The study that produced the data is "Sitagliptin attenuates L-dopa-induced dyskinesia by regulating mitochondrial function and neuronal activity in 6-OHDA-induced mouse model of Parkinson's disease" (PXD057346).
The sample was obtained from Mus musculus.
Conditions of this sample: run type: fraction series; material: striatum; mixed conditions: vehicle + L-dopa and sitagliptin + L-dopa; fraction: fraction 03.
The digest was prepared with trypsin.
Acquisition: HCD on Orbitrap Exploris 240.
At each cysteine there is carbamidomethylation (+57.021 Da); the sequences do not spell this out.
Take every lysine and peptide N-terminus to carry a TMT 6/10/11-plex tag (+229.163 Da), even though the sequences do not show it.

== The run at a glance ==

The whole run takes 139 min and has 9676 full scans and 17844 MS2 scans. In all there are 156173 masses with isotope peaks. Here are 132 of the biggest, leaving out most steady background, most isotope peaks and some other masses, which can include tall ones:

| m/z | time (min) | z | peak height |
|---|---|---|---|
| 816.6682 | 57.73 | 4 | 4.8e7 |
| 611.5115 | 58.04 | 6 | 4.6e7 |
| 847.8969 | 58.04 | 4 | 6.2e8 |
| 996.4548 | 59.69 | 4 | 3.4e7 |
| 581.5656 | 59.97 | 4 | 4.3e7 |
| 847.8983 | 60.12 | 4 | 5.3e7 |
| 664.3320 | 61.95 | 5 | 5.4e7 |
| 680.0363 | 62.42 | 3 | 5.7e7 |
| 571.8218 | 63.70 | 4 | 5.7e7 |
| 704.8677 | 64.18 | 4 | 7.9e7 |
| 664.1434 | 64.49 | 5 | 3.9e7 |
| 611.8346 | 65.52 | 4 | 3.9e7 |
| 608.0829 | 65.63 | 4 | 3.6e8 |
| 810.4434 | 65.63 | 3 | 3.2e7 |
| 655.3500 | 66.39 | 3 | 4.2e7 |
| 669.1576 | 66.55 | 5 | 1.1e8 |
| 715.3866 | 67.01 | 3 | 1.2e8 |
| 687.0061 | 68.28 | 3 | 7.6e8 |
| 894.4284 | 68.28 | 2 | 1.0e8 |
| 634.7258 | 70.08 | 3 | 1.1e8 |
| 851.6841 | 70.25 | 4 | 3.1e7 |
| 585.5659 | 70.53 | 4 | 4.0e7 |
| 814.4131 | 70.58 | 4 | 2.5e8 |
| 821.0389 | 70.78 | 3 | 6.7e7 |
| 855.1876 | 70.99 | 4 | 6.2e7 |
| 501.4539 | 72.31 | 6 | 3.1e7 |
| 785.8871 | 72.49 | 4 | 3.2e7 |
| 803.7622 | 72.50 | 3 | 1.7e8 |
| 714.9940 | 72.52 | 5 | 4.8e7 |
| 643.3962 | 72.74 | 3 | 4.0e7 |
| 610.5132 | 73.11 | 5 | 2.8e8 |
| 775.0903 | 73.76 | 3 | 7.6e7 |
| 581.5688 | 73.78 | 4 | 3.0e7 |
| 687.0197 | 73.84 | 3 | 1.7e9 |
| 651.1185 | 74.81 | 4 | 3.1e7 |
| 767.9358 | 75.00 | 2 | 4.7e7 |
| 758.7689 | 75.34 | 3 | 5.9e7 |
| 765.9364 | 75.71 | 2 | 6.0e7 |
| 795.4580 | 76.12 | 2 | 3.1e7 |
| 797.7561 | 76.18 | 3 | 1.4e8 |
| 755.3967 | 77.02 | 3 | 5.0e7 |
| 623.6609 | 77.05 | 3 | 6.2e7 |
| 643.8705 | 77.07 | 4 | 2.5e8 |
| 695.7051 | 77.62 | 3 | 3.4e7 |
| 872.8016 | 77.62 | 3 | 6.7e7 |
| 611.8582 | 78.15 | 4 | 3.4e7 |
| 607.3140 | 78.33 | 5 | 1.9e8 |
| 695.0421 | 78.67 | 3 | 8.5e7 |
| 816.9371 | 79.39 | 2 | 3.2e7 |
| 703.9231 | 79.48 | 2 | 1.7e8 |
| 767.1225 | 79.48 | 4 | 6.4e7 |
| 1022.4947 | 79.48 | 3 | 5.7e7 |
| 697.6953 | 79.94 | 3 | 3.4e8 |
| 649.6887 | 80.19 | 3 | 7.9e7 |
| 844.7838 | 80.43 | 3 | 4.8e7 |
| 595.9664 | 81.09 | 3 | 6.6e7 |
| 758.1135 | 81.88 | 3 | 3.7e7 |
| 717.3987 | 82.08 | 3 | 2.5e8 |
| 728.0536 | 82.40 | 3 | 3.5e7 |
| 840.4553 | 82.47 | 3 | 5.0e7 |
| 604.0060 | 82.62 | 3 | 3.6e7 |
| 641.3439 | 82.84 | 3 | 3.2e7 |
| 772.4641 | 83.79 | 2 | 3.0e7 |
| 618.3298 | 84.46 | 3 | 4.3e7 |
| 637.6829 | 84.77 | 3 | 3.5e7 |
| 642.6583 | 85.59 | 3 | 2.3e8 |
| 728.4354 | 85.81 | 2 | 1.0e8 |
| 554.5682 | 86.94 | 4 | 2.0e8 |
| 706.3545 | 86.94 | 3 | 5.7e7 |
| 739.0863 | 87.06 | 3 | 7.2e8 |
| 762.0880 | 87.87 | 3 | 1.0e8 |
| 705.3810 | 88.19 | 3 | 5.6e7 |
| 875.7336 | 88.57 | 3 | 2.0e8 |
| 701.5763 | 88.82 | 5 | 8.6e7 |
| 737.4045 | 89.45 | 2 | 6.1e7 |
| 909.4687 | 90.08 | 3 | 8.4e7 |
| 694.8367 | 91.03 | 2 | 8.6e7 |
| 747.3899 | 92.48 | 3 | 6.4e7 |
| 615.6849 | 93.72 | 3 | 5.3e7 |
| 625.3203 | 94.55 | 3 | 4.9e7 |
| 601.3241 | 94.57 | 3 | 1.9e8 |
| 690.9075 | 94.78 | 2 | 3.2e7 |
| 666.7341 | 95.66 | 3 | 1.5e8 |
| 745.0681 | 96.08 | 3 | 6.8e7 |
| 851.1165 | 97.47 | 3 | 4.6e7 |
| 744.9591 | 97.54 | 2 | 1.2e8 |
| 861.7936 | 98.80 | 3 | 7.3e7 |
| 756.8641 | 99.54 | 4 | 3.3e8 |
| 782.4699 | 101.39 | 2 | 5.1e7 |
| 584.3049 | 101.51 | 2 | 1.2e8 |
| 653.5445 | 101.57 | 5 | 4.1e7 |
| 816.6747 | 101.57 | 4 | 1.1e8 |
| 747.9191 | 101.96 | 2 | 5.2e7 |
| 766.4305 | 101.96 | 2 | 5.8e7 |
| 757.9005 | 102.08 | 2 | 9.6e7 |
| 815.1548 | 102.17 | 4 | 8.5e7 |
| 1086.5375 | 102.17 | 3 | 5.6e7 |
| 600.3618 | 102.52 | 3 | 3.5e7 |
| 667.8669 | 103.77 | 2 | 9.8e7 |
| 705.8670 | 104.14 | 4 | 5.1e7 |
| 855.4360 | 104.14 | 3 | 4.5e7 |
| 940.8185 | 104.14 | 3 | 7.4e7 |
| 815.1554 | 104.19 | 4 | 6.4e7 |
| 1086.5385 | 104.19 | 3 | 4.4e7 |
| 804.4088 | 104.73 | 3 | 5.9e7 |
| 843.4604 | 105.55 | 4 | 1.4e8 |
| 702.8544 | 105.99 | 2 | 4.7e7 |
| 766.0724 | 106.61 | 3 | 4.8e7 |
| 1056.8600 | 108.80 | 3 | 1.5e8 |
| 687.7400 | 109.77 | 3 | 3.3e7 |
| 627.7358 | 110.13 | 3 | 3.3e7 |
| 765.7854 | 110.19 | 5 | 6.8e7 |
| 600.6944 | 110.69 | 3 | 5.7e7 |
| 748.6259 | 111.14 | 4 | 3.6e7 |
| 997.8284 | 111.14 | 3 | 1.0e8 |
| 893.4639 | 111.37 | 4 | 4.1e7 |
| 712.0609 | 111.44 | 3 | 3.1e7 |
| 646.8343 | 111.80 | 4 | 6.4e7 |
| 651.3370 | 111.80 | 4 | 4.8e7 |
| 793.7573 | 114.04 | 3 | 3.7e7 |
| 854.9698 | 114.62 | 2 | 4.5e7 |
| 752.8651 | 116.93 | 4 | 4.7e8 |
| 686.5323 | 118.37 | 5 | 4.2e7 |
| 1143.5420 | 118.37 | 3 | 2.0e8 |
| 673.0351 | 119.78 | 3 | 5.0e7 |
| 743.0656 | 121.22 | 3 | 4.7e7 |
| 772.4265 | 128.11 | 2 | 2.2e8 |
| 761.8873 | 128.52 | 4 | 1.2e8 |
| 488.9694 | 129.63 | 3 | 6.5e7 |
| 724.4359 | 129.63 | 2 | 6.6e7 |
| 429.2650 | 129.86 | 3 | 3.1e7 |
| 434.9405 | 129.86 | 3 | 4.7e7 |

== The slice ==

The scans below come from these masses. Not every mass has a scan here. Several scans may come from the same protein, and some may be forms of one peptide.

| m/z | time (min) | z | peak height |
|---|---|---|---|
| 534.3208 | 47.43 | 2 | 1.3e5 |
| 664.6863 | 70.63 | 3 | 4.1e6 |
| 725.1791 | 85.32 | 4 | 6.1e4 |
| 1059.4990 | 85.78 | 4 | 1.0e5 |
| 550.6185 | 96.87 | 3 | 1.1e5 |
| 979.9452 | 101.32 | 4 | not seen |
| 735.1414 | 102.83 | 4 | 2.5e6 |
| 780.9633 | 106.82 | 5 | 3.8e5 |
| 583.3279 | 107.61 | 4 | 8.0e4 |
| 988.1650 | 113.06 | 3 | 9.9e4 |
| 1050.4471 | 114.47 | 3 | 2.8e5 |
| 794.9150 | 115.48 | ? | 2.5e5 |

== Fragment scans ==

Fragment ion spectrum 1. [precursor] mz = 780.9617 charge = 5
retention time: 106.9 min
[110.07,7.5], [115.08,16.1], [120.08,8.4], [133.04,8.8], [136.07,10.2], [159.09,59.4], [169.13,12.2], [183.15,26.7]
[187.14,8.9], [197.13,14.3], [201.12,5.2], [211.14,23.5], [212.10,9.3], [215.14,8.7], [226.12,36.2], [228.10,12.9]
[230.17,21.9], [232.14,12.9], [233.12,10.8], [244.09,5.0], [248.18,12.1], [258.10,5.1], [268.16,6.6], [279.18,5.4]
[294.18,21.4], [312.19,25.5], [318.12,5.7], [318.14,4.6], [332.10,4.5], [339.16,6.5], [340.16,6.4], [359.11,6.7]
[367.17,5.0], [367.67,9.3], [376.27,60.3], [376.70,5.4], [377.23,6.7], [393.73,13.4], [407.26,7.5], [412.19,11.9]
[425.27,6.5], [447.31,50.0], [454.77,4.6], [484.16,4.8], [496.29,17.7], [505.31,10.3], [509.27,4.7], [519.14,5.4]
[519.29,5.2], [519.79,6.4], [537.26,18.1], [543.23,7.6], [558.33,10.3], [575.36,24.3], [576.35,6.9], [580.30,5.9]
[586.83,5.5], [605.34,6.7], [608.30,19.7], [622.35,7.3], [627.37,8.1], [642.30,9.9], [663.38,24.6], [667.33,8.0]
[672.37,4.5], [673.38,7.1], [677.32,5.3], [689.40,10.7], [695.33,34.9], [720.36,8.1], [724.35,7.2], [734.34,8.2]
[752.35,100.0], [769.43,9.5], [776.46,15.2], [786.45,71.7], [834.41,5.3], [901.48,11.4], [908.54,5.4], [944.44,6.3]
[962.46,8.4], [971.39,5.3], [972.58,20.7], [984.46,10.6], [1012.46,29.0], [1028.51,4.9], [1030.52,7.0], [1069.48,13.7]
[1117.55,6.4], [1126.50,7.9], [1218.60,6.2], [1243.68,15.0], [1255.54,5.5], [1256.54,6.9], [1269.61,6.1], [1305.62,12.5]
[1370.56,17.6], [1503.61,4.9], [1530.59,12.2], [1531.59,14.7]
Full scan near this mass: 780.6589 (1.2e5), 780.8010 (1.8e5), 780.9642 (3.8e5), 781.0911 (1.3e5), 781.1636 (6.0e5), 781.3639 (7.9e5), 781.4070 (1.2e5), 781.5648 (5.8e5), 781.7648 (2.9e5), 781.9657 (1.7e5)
Fragment matches:
- y1 +K, 376.27
- y2 +A, 447.31
- y3 +Q, 575.36
- y4 +N, 689.40
- y5 +P, 786.45
- y5^2, 393.73
- y6 +D, 901.48
- y7 +E, 1030.52
- y8 +S, 1117.55
- y9 +T, 1218.60
- y10 +S, 1305.62
- b1 +F, 377.23
- b2 +C, 537.26
- b3 +A, 608.30
- b4 +S, 695.33
- b5 +G, 752.35
- b7 +PY, 1012.46
- b8 +G, 1069.48
- b9 +G, 1126.50
- b10 +E, 1255.54
- b11 +D, 1370.56
- b12 +C, 1530.59
- y3-NH3, 558.33
- y4-NH3, 672.37
- y5-NH3, 769.43
- b4-H2O, 677.32
- b5-H2O, 734.34
- a2, 509.27
- a3, 580.30
- a4, 667.33
- a5, 724.35
- a7, 984.46
- int VP-CO, 169.13
- int PI-CO, 183.15
- int IT-CO, 187.14
- int VP, 197.13
- int IS, 201.12
- int PI, 211.14
- int PN, 212.10
- int IT, 215.14
- int PQ, 226.12
- int GGE, 244.09
- int PIT-H2O, 294.18
- int PIT, 312.19
- int WM, 318.12
- int GPY, 318.14
- int SED, 332.10
- int PNQ, 340.16
- int GGED, 359.11
- int PQW, 412.19
- int PITI, 425.27
- int PQWM, 543.23
- int PQWMV, 642.30
- F immonium, 120.08
- C(cam) immonium, 133.04
- Y immonium, 136.07
- W immonium, 159.09
- tag ion, 230.17
- b10+i, 1256.54
- b12+i, 1531.59
Matches: {"FCASGPYGGEDCPQWMVPITISTSEDPNQAK": 0.99}
Protein: Puromycin-sensitive aminopeptidase (Npepps, Q11011)

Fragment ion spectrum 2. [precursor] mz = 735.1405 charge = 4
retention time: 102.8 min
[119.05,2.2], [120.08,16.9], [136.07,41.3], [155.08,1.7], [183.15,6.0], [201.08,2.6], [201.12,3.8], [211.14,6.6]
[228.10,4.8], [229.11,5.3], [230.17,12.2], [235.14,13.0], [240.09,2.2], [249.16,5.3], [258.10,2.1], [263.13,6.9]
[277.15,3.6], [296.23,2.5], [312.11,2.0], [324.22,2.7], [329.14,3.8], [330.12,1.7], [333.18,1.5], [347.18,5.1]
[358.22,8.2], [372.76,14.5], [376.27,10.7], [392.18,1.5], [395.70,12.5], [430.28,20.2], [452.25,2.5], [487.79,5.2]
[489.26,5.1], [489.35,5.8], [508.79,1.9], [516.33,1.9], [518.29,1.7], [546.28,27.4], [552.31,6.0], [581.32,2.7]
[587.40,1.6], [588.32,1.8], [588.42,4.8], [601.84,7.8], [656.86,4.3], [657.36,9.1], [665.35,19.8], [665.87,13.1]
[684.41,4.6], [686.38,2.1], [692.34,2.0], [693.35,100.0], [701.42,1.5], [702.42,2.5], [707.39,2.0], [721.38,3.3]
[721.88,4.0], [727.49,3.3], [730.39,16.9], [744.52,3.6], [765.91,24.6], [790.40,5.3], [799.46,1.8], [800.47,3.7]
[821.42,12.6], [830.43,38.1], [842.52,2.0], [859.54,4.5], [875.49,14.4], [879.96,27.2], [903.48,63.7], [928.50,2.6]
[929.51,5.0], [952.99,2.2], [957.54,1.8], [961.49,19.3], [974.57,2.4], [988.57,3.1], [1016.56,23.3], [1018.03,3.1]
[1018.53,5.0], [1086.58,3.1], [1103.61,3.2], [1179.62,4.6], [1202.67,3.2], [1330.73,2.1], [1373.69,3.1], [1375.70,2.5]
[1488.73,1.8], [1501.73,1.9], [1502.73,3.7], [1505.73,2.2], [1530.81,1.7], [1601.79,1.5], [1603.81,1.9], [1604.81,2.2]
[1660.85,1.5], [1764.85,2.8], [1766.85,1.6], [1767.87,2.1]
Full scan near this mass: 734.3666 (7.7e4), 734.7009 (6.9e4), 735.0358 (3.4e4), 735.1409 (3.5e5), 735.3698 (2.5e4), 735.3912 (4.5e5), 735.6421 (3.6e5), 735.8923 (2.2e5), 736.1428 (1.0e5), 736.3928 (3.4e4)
Fragment matches:
- y1 +K, 376.27
- y2 +L, 489.35
- y3 +V, 588.42
- y4 +R, 744.52
- y4^2, 372.76
- y5 +D, 859.54
- y5^2, 430.28
- y6 +D, 974.57
- y6^2, 487.79
- y7 +E, 1103.61
- y7^2, 552.31
- y8 +V, 1202.67
- y8^2, 601.84
- y9 +Q, 1330.73
- y9^2, 665.87
- y10^2 +E, 730.39
- y11 +A, 1530.81
- y11^2, 765.91
- y12^2 +E, 830.43
- y13^2 +V, 879.96
- y14^2 +Y, 961.49
- y15^2 +I, 1018.03
- b1 +Q, 358.22
- b2 +M, 489.26
- b3 +G, 546.28
- b4 +F, 693.35
- b5 +P, 790.40
- b6 +L, 903.48
- b7 +I, 1016.56
- b8 +Y, 1179.62
- y4-NH3, 727.49
- y5-NH3, 842.52
- y6-NH3, 957.54
- y7-NH3, 1086.58
- y9-H2O^2, 656.86
- y9-NH3^2, 657.36
- y10-H2O^2, 721.38
- y12-H2O^2, 821.42
- y14-NH3^2, 952.99
- a3, 518.29
- a4, 665.35
- a6, 875.49
- a7, 988.57
- int PL-CO, 183.15
- int EA, 201.08
- int VE-CO, 201.12
- int PL, 211.14
- int VE, 229.11
- int YV-CO, 235.14
- int EQ-H2O, 240.09
- int IY-CO, 249.16
- int EQ, 258.10
- int YV, 263.13
- int IY, 277.15
- int EAE-H2O, 312.11
- int PLI, 324.22
- int AEQ, 329.14
- int EAE, 330.12
- int YVE, 392.18
- F immonium, 120.08
- Y immonium, 136.07
- tag ion, 230.17
- y10-H2O^2+i, 721.88
- y15^2+i, 1018.53
Matches: {"QMGFPLIYVEAEQVEDDRVLK": 0.99}
Protein: Puromycin-sensitive aminopeptidase (Npepps, Q11011)

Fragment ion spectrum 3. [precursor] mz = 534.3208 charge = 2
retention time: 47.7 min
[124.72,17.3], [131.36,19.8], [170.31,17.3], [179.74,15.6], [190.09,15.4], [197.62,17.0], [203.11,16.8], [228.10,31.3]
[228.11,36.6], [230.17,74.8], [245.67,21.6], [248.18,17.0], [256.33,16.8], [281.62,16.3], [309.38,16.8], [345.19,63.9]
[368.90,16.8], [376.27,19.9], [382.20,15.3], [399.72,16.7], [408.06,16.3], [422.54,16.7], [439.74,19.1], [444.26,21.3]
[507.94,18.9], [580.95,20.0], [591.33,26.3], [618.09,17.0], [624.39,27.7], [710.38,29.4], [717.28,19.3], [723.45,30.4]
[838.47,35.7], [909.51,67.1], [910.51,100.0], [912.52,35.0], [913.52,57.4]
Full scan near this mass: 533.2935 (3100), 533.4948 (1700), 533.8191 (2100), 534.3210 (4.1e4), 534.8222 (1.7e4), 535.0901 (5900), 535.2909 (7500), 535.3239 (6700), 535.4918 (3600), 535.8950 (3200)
Fragment matches: none
Matches: no confident match

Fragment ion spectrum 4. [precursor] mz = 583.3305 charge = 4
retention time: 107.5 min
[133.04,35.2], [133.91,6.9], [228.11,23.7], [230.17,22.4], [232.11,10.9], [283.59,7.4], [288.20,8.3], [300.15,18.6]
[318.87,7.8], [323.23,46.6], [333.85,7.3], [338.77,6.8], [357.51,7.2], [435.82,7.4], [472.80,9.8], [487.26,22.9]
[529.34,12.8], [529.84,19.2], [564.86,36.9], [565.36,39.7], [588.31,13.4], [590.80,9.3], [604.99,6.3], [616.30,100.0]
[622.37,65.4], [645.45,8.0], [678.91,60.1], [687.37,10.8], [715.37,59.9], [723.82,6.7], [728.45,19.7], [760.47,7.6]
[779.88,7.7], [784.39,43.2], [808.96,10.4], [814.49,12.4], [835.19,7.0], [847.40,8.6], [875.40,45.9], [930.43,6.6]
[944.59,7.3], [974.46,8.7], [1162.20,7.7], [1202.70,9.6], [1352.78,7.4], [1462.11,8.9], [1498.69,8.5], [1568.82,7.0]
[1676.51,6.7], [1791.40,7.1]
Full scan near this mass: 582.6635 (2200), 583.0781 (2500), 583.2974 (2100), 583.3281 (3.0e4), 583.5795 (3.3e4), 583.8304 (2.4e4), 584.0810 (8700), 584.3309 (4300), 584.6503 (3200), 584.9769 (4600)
Fragment matches:
- y3 +IRK, 645.45
- y3^2, 323.23
- y4 +D, 760.47
- y6 +LA, 944.59
- y6^2, 472.80
- y7^2 +L, 529.34
- y8^2 +A, 564.86
- y9^2 +D, 622.37
- y10^2 +I, 678.91
- y11^2 +V, 728.45
- b2 +QE, 487.26
- b3 +E, 616.30
- b4 +V, 715.37
- b5 +C, 875.40
- b6 +V, 974.46
- y5-NH3, 814.49
- a3, 588.31
- a4, 687.37
- a5, 847.40
- int IDA, 300.15
- C(cam) immonium, 133.04
- tag ion, 230.17
- y8^2+i, 565.36
Matches: {"QEEVCVIDALLADIRK": 0.90}
Protein: Inverted formin-2 (Inf2, Q0GNC1)

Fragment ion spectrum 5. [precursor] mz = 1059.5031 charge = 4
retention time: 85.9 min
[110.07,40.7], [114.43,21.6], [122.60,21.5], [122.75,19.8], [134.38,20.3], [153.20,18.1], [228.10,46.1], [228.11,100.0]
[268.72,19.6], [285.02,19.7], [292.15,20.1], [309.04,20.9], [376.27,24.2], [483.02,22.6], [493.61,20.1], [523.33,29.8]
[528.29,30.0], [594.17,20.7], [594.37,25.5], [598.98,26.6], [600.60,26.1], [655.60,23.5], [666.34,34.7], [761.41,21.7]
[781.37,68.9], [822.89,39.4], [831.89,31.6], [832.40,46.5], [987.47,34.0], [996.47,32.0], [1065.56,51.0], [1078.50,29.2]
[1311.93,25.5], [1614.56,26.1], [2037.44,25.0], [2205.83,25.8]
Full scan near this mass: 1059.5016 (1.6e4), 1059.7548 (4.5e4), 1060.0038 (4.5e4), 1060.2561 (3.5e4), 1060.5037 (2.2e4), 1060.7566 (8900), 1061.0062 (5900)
Fragment matches:
- y1 +K, 376.27
- y2 +F, 523.33
- y3 +A, 594.37
- y8, 1065.56
- b5^2, 528.29
- b7^2 +FE, 666.34
- b9^2 +DD, 781.37
- b10^2 +T, 831.89
- b13^2 +VTE, 996.47
- b10-H2O^2, 822.89
- b13-H2O^2, 987.47
- H immonium, 110.07
- b10^2+i, 832.40
Matches: {"KYSSMFEDDTVTEYIYHCNVQTPSGETAFK": 0.90}
Protein: 1-acylglycerol-3-phosphate O-acyltransferase ABHD5 (Abhd5, Q9DBL9)

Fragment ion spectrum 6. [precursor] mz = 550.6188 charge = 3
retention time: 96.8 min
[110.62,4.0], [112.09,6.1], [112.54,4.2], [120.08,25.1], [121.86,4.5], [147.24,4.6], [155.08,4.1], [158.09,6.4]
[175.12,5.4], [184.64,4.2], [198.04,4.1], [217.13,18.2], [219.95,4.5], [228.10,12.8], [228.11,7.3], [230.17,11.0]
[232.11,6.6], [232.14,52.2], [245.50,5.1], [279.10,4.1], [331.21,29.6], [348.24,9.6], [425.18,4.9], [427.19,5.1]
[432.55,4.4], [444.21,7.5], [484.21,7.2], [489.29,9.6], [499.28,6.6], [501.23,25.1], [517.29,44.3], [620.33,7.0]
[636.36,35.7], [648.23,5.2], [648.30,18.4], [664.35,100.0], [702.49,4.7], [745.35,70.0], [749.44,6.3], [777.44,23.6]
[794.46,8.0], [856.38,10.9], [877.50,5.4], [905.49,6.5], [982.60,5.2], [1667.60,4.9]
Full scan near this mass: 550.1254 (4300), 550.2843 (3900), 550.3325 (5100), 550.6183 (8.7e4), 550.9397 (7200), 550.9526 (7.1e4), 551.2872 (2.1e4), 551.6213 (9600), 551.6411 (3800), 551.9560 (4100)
Fragment matches:
- y1 +R, 175.12
- y2 +G, 232.14
- y4 +PD, 444.21
- y5 +G, 501.23
- y6 +F, 648.30
- y7 +P, 745.35
- b1 +T, 331.21
- b2 +W, 517.29
- b3 +F, 664.35
- b4 +L, 777.44
- b5 +Q, 905.49
- y1-NH3, 158.09
- y4-NH3, 427.19
- y5-NH3, 484.21
- y8-NH3, 856.38
- b2-H2O, 499.28
- a2, 489.29
- a3, 636.36
- a4, 749.44
- a5, 877.50
- int GP, 155.08
- R-NH3 immonium, 112.09
- F immonium, 120.08
- tag ion, 230.17
Matches: {"TWFLQPFGPDGR": 0.99}
Protein: Thrombospondin type-1 domain-containing protein 7A (Thsd7a, Q69ZU6)

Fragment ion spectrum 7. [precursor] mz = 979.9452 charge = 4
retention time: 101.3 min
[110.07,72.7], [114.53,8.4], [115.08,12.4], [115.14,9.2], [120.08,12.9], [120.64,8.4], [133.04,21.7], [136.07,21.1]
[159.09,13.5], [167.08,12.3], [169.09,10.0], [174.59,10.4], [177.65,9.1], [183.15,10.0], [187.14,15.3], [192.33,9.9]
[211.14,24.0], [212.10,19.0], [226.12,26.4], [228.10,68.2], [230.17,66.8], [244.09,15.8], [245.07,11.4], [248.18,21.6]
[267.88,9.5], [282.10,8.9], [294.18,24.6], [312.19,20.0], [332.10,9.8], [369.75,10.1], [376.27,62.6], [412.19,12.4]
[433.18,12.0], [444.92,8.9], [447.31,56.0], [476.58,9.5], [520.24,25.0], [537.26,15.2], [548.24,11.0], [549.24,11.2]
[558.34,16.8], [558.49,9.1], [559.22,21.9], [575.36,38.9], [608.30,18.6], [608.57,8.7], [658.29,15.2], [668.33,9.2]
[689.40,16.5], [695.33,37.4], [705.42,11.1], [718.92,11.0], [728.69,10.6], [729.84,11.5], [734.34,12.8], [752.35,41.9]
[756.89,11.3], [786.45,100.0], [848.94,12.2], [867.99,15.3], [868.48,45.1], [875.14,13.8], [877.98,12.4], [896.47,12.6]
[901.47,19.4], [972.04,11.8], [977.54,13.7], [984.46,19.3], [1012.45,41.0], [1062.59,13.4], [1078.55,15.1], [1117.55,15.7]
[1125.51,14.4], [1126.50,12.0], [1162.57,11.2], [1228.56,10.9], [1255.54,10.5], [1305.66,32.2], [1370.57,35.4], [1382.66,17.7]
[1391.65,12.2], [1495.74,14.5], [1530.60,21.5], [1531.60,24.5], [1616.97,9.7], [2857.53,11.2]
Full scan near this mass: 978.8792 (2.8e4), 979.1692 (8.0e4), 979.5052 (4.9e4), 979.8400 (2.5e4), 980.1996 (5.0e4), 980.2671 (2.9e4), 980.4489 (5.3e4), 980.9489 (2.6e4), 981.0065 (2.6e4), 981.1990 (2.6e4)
Relative to scan 1, the neutral mass is about 15.98 Da heavier. The peaks in common include scan 1's b12, y1, y2, y3, y4, y5, y6 and y8.
Fragment matches:
- y1 +K, 376.27
- y2 +A, 447.31
- y3 +Q, 575.36
- y4 +N, 689.40
- y5 +P, 786.45
- y6 +D, 901.47
- y8 +SE, 1117.55
- b2 +FC, 537.26
- b3 +A, 608.30
- b4 +S, 695.33
- b5 +G, 752.35
- b7 +PY, 1012.45
- b9 +GG, 1126.50
- b10 +E, 1255.54
- b11 +D, 1370.57
- b12 +C, 1530.60
- y3-NH3, 558.34
- b5-H2O, 734.34
- a7, 984.46
- int GGE, 244.09
- int PIT-H2O, 294.18
- int PIT, 312.19
- int SED, 332.10
- int PQW, 412.19
- int WM[Oxidation]V, 433.18
- int PQWM[Oxidation], 559.22
- int PQWM[Oxidation]V, 658.29
- F immonium, 120.08
- C(cam) immonium, 133.04
- Y immonium, 136.07
- W immonium, 159.09
- tag ion, 230.17
- b12+i, 1531.60
Matches: {"FCASGPYGGEDCPQWM[Oxidation]VPITISTSEDPNQAK": 0.99}
Protein: Puromycin-sensitive aminopeptidase (Npepps, Q11011)

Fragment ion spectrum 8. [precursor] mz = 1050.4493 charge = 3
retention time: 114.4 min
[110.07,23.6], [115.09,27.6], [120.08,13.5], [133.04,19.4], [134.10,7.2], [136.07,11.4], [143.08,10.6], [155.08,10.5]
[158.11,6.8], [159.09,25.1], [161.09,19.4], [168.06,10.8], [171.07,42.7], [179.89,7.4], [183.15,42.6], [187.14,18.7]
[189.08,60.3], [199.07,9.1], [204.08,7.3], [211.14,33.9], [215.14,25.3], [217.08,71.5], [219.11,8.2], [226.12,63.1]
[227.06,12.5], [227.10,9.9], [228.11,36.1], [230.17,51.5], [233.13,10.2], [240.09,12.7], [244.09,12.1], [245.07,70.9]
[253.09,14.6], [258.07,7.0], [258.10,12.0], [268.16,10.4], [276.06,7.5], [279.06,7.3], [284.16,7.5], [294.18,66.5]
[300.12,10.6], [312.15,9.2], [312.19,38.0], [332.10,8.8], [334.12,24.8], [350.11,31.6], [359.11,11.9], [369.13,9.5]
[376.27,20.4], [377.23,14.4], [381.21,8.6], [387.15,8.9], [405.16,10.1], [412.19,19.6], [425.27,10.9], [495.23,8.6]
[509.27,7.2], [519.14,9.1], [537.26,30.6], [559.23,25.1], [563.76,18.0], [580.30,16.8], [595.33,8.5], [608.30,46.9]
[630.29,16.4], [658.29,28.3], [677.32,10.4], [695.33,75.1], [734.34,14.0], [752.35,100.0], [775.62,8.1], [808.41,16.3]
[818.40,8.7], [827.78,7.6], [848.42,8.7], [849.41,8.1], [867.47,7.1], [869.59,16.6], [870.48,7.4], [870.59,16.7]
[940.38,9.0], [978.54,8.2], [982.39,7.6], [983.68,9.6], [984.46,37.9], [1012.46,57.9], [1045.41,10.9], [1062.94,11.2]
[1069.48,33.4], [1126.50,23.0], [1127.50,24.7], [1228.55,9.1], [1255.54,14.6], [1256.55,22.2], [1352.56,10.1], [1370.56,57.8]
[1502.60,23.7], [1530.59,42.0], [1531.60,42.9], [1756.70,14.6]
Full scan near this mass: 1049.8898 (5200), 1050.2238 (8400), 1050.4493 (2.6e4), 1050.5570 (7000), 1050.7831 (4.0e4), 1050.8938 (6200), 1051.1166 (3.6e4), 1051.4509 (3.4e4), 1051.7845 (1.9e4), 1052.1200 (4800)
Compared with scan 7, this peptide measures about 767.43 Da lighter. Shared peaks include scan 7's b3, b4, b5, b7, b9, b10, b11 and b12.
Fragment matches:
- y3 +SED, 350.11
- b1 +F, 377.23
- b2 +C, 537.26
- b3 +A, 608.30
- b4 +S, 695.33
- b5 +G, 752.35
- b6 +P, 849.41
- b7 +Y, 1012.46
- b8 +G, 1069.48
- b9 +G, 1126.50
- b10 +E, 1255.54
- b11 +D, 1370.56
- b12 +C, 1530.59
- y2-H2O, 245.07
- y3-H2O, 332.10
- b4-H2O, 677.32
- b5-H2O, 734.34
- b11-H2O, 1352.56
- a2, 509.27
- a3, 580.30
- a7, 984.46
- a12, 1502.60
- int GGE, 244.09
- int PIT-H2O, 294.18
- int PIT, 312.19
- int GGED, 359.11
- int STSE, 405.16
- int PQW, 412.19
- int PITI, 425.27
- int PQWM[Oxidation], 559.23
- int PQWM[Oxidation]V, 658.29
- F immonium, 120.08
- C(cam) immonium, 133.04
- Y immonium, 136.07
- W immonium, 159.09
- tag ion, 230.17
- b9+i, 1127.50
- b10+i, 1256.55
- b12+i, 1531.60
Matches: {"FCASGPYGGEDCPQWM[Oxidation]VPITISTSED": 0.70, "FCASGPYGGEDCPQW[Oxidation]MVPITISTSED": 0.15, "none of these": 0.15}
Too few site-determining ions to place the modification firmly.
Protein: Puromycin-sensitive aminopeptidase (Npepps, Q11011)

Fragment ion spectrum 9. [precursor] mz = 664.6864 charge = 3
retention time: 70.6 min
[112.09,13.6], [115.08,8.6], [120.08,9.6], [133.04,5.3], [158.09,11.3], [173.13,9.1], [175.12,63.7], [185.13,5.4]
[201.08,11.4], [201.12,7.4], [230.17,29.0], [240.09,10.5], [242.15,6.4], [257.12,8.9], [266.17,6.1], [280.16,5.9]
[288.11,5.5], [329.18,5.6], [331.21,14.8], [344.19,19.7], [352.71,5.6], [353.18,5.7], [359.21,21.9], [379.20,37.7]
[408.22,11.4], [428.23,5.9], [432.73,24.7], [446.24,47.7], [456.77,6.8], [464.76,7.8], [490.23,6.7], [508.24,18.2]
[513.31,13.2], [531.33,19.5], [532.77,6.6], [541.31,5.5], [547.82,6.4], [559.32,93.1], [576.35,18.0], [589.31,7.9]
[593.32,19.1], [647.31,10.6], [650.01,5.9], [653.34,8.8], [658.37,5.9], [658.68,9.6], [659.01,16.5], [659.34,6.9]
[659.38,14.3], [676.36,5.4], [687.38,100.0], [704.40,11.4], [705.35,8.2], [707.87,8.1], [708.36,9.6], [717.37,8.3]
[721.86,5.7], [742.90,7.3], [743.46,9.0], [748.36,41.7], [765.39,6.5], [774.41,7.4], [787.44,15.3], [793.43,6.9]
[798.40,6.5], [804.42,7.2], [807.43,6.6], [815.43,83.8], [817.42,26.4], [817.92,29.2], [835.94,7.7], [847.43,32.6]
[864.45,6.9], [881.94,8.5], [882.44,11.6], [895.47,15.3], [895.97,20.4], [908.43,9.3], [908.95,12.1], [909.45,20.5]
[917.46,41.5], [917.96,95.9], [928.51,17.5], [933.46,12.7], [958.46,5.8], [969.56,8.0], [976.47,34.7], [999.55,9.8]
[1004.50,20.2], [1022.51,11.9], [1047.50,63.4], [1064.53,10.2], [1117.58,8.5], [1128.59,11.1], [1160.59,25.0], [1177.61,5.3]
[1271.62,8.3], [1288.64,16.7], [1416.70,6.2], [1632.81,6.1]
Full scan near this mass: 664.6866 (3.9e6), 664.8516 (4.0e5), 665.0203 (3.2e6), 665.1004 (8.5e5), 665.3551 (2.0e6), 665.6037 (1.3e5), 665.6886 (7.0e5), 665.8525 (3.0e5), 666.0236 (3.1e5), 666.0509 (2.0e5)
Fragment matches:
- y1 +R, 175.12
- y3 +GF, 379.20
- y4 +E, 508.24
- y6 +TR, 765.39
- y7 +V, 864.45
- y7^2, 432.73
- y9 +AE, 1064.53
- y9^2, 532.77
- y10 +L, 1177.61
- y10^2, 589.31
- y11^2 +Q, 653.34
- y12^2 +Q, 717.37
- y14^2 +SL, 817.42
- b1 +E, 359.21
- b2 +S, 446.24
- b3 +L, 559.32
- b4 +Q, 687.38
- b5 +Q, 815.43
- b6 +L, 928.51
- b7 +A, 999.55
- b8 +E, 1128.59
- b11^2 +VTR, 742.90
- b12^2 +E, 807.43
- b13^2 +G, 835.94
- y1-NH3, 158.09
- y4-H2O, 490.23
- y5-NH3, 647.31
- y6-NH3, 748.36
- y7-NH3, 847.43
- y8-NH3, 976.47
- y9-NH3, 1047.50
- y10-NH3, 1160.59
- y11-NH3, 1288.64
- y12-NH3, 1416.70
- y12-H2O^2, 708.36
- b2-H2O, 428.23
- b3-H2O, 541.31
- b5-NH3, 798.40
- a1, 331.21
- a3, 531.33
- a4, 659.38
- a5, 787.44
- precursor-H2O^3, 658.68
- precursor-NH3^3, 659.01
- int SL-CO, 173.13
- int LA, 185.13
- int AE, 201.08
- int SL, 201.12
- int LQ, 242.15
- int QQ, 257.12
- int SLQ, 329.18
- R-NH3 immonium, 112.09
- F immonium, 120.08
- tag ion, 230.17
- y14^2+i, 817.92
Matches: {"ESLQQLAEVTREGFR": 0.99}
Protein: Glucosidase 2 subunit beta (Prkcsh, O08795)

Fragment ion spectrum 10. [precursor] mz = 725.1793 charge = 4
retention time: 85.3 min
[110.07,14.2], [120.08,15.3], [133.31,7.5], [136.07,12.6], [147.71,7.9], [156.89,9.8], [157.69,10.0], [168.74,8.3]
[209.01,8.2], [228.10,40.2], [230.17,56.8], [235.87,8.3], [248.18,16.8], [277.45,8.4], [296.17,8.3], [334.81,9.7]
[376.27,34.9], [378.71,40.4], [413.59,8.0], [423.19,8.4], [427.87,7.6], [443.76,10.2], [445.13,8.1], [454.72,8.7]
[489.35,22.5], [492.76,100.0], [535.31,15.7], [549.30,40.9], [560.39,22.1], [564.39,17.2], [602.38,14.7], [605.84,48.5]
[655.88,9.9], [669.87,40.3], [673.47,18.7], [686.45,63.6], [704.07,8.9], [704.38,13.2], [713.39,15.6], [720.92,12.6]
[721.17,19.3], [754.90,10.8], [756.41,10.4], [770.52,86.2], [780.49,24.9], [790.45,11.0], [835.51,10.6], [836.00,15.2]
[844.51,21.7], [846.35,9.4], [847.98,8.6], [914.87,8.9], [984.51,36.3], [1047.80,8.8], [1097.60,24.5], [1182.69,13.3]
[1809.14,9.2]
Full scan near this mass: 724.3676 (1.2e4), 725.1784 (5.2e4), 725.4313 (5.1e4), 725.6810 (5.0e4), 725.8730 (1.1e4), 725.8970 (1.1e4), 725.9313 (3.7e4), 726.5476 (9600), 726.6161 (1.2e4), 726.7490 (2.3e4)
Fragment matches:
- y1 +K, 376.27
- y2 +L, 489.35
- y3 +A, 560.39
- y4 +L, 673.47
- y5 +P, 770.52
- y6^2 +K, 564.39
- y8^2 +PF, 686.45
- y10^2 +ST, 780.49
- y11^2 +Q, 844.51
- b5, 756.41
- b5^2, 378.71
- b7 +LD, 984.51
- b7^2, 492.76
- b8 +L, 1097.60
- b8^2, 549.30
- b9^2 +I, 605.84
- b10^2 +Q, 669.87
- b11^2 +S, 713.39
- y11-H2O^2, 835.51
- y11-NH3^2, 836.00
- b11-H2O^2, 704.38
- b12-H2O^2, 754.90
- precursor-NH3^4, 720.92
- int PFK, 602.38
- F immonium, 120.08
- tag ion, 230.17
- precursor-NH3^4+i, 721.17
Matches: {"SRPADLDLIQSTPFKPLALK": 0.99}
Protein: Mitochondrial fission factor (Mff, Q6PCP5)

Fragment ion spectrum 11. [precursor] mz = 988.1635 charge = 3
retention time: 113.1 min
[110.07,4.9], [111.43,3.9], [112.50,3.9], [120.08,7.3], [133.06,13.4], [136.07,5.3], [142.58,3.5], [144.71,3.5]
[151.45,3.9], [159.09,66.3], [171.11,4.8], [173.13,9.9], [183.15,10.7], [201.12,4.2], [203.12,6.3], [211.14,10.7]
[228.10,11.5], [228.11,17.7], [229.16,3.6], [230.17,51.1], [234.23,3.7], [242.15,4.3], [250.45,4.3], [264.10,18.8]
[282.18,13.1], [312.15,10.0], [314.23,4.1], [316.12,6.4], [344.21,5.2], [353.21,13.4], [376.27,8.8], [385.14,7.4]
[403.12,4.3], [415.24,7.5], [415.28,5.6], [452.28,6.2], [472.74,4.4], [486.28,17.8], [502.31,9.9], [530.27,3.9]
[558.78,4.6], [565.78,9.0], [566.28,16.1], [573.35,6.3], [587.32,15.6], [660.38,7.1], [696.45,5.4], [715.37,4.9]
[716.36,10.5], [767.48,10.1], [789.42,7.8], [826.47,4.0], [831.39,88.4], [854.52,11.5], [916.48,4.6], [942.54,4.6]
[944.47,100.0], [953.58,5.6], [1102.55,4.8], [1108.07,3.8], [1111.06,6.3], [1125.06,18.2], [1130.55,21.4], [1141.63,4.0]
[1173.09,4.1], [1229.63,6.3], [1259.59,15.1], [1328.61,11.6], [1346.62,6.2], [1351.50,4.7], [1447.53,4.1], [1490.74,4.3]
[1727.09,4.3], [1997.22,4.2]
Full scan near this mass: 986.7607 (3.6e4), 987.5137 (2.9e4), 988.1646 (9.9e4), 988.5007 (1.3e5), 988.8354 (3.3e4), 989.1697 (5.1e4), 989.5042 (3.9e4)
Fragment matches:
- y1 +N, 133.06
- y2 +M, 264.10
- y7, 715.37
- b1 +N, 344.21
- b2 +A, 415.24
- b3 +A, 486.28
- b4 +T, 587.32
- b5 +E, 716.36
- b6 +D, 831.39
- b7 +L, 944.47
- b8 +W, 1130.55
- b9 +E, 1259.59
- b10 +S, 1346.62
- b18^2, 1173.09
- b19^2 +I, 1229.63
- b10-H2O, 1328.61
- a7, 916.48
- a8, 1102.55
- int AV, 171.11
- int SL-CO, 173.13
- int PI-CO, 183.15
- int SL, 201.12
- int PI, 211.14
- int AAV, 242.15
- int PIA, 282.18
- int WE, 316.12
- int PIAA, 353.21
- int GK, 415.28
- int PIAAV, 452.28
- int SGK, 502.31
- int ASGK, 573.35
- W immonium, 159.09
- tag ion, 230.17
Matches: {"NAATEDLWESLESASGKPIAAVMN": 0.99}
Protein: Puromycin-sensitive aminopeptidase (Npepps, Q11011)

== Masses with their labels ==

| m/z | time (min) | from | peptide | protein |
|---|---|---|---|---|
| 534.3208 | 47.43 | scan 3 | unknown | - |
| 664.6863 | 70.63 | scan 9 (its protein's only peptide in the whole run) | ESLQQLAEVTREGFR | Prkcsh (rests on one peptide) |
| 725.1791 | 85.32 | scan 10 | SRPADLDLIQSTPFKPLALK | Mff |
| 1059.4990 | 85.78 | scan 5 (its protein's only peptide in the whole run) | KYSSMFEDDTVTEYIYHCNVQTPSGETAFK | Abhd5 (rests on one peptide) |
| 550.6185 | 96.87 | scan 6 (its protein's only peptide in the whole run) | TWFLQPFGPDGR | Thsd7a (rests on one peptide) |
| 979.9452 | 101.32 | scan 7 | FCASGPYGGEDCPQWM[Oxidation]VPITISTSEDPNQAK | Npepps |
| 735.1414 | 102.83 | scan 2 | QMGFPLIYVEAEQVEDDRVLK | Npepps |
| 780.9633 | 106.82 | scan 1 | FCASGPYGGEDCPQWMVPITISTSEDPNQAK | Npepps |
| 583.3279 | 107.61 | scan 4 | QEEVCVIDALLADIRK | Inf2 |
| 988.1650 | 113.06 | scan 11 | NAATEDLWESLESASGKPIAAVMN | Npepps |
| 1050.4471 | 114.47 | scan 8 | FCASGPYGGEDCPQWM[Oxidation]VPITISTSED (site uncertain) | Npepps |
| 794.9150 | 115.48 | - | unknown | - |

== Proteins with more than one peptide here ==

- Scans 1, 2, 7, 8 and 11: 4 peptides of Puromycin-sensitive aminopeptidase (Npepps, Q11011). These scans cover residues 473-496, 501-521 and 527-557 of its 920 residues.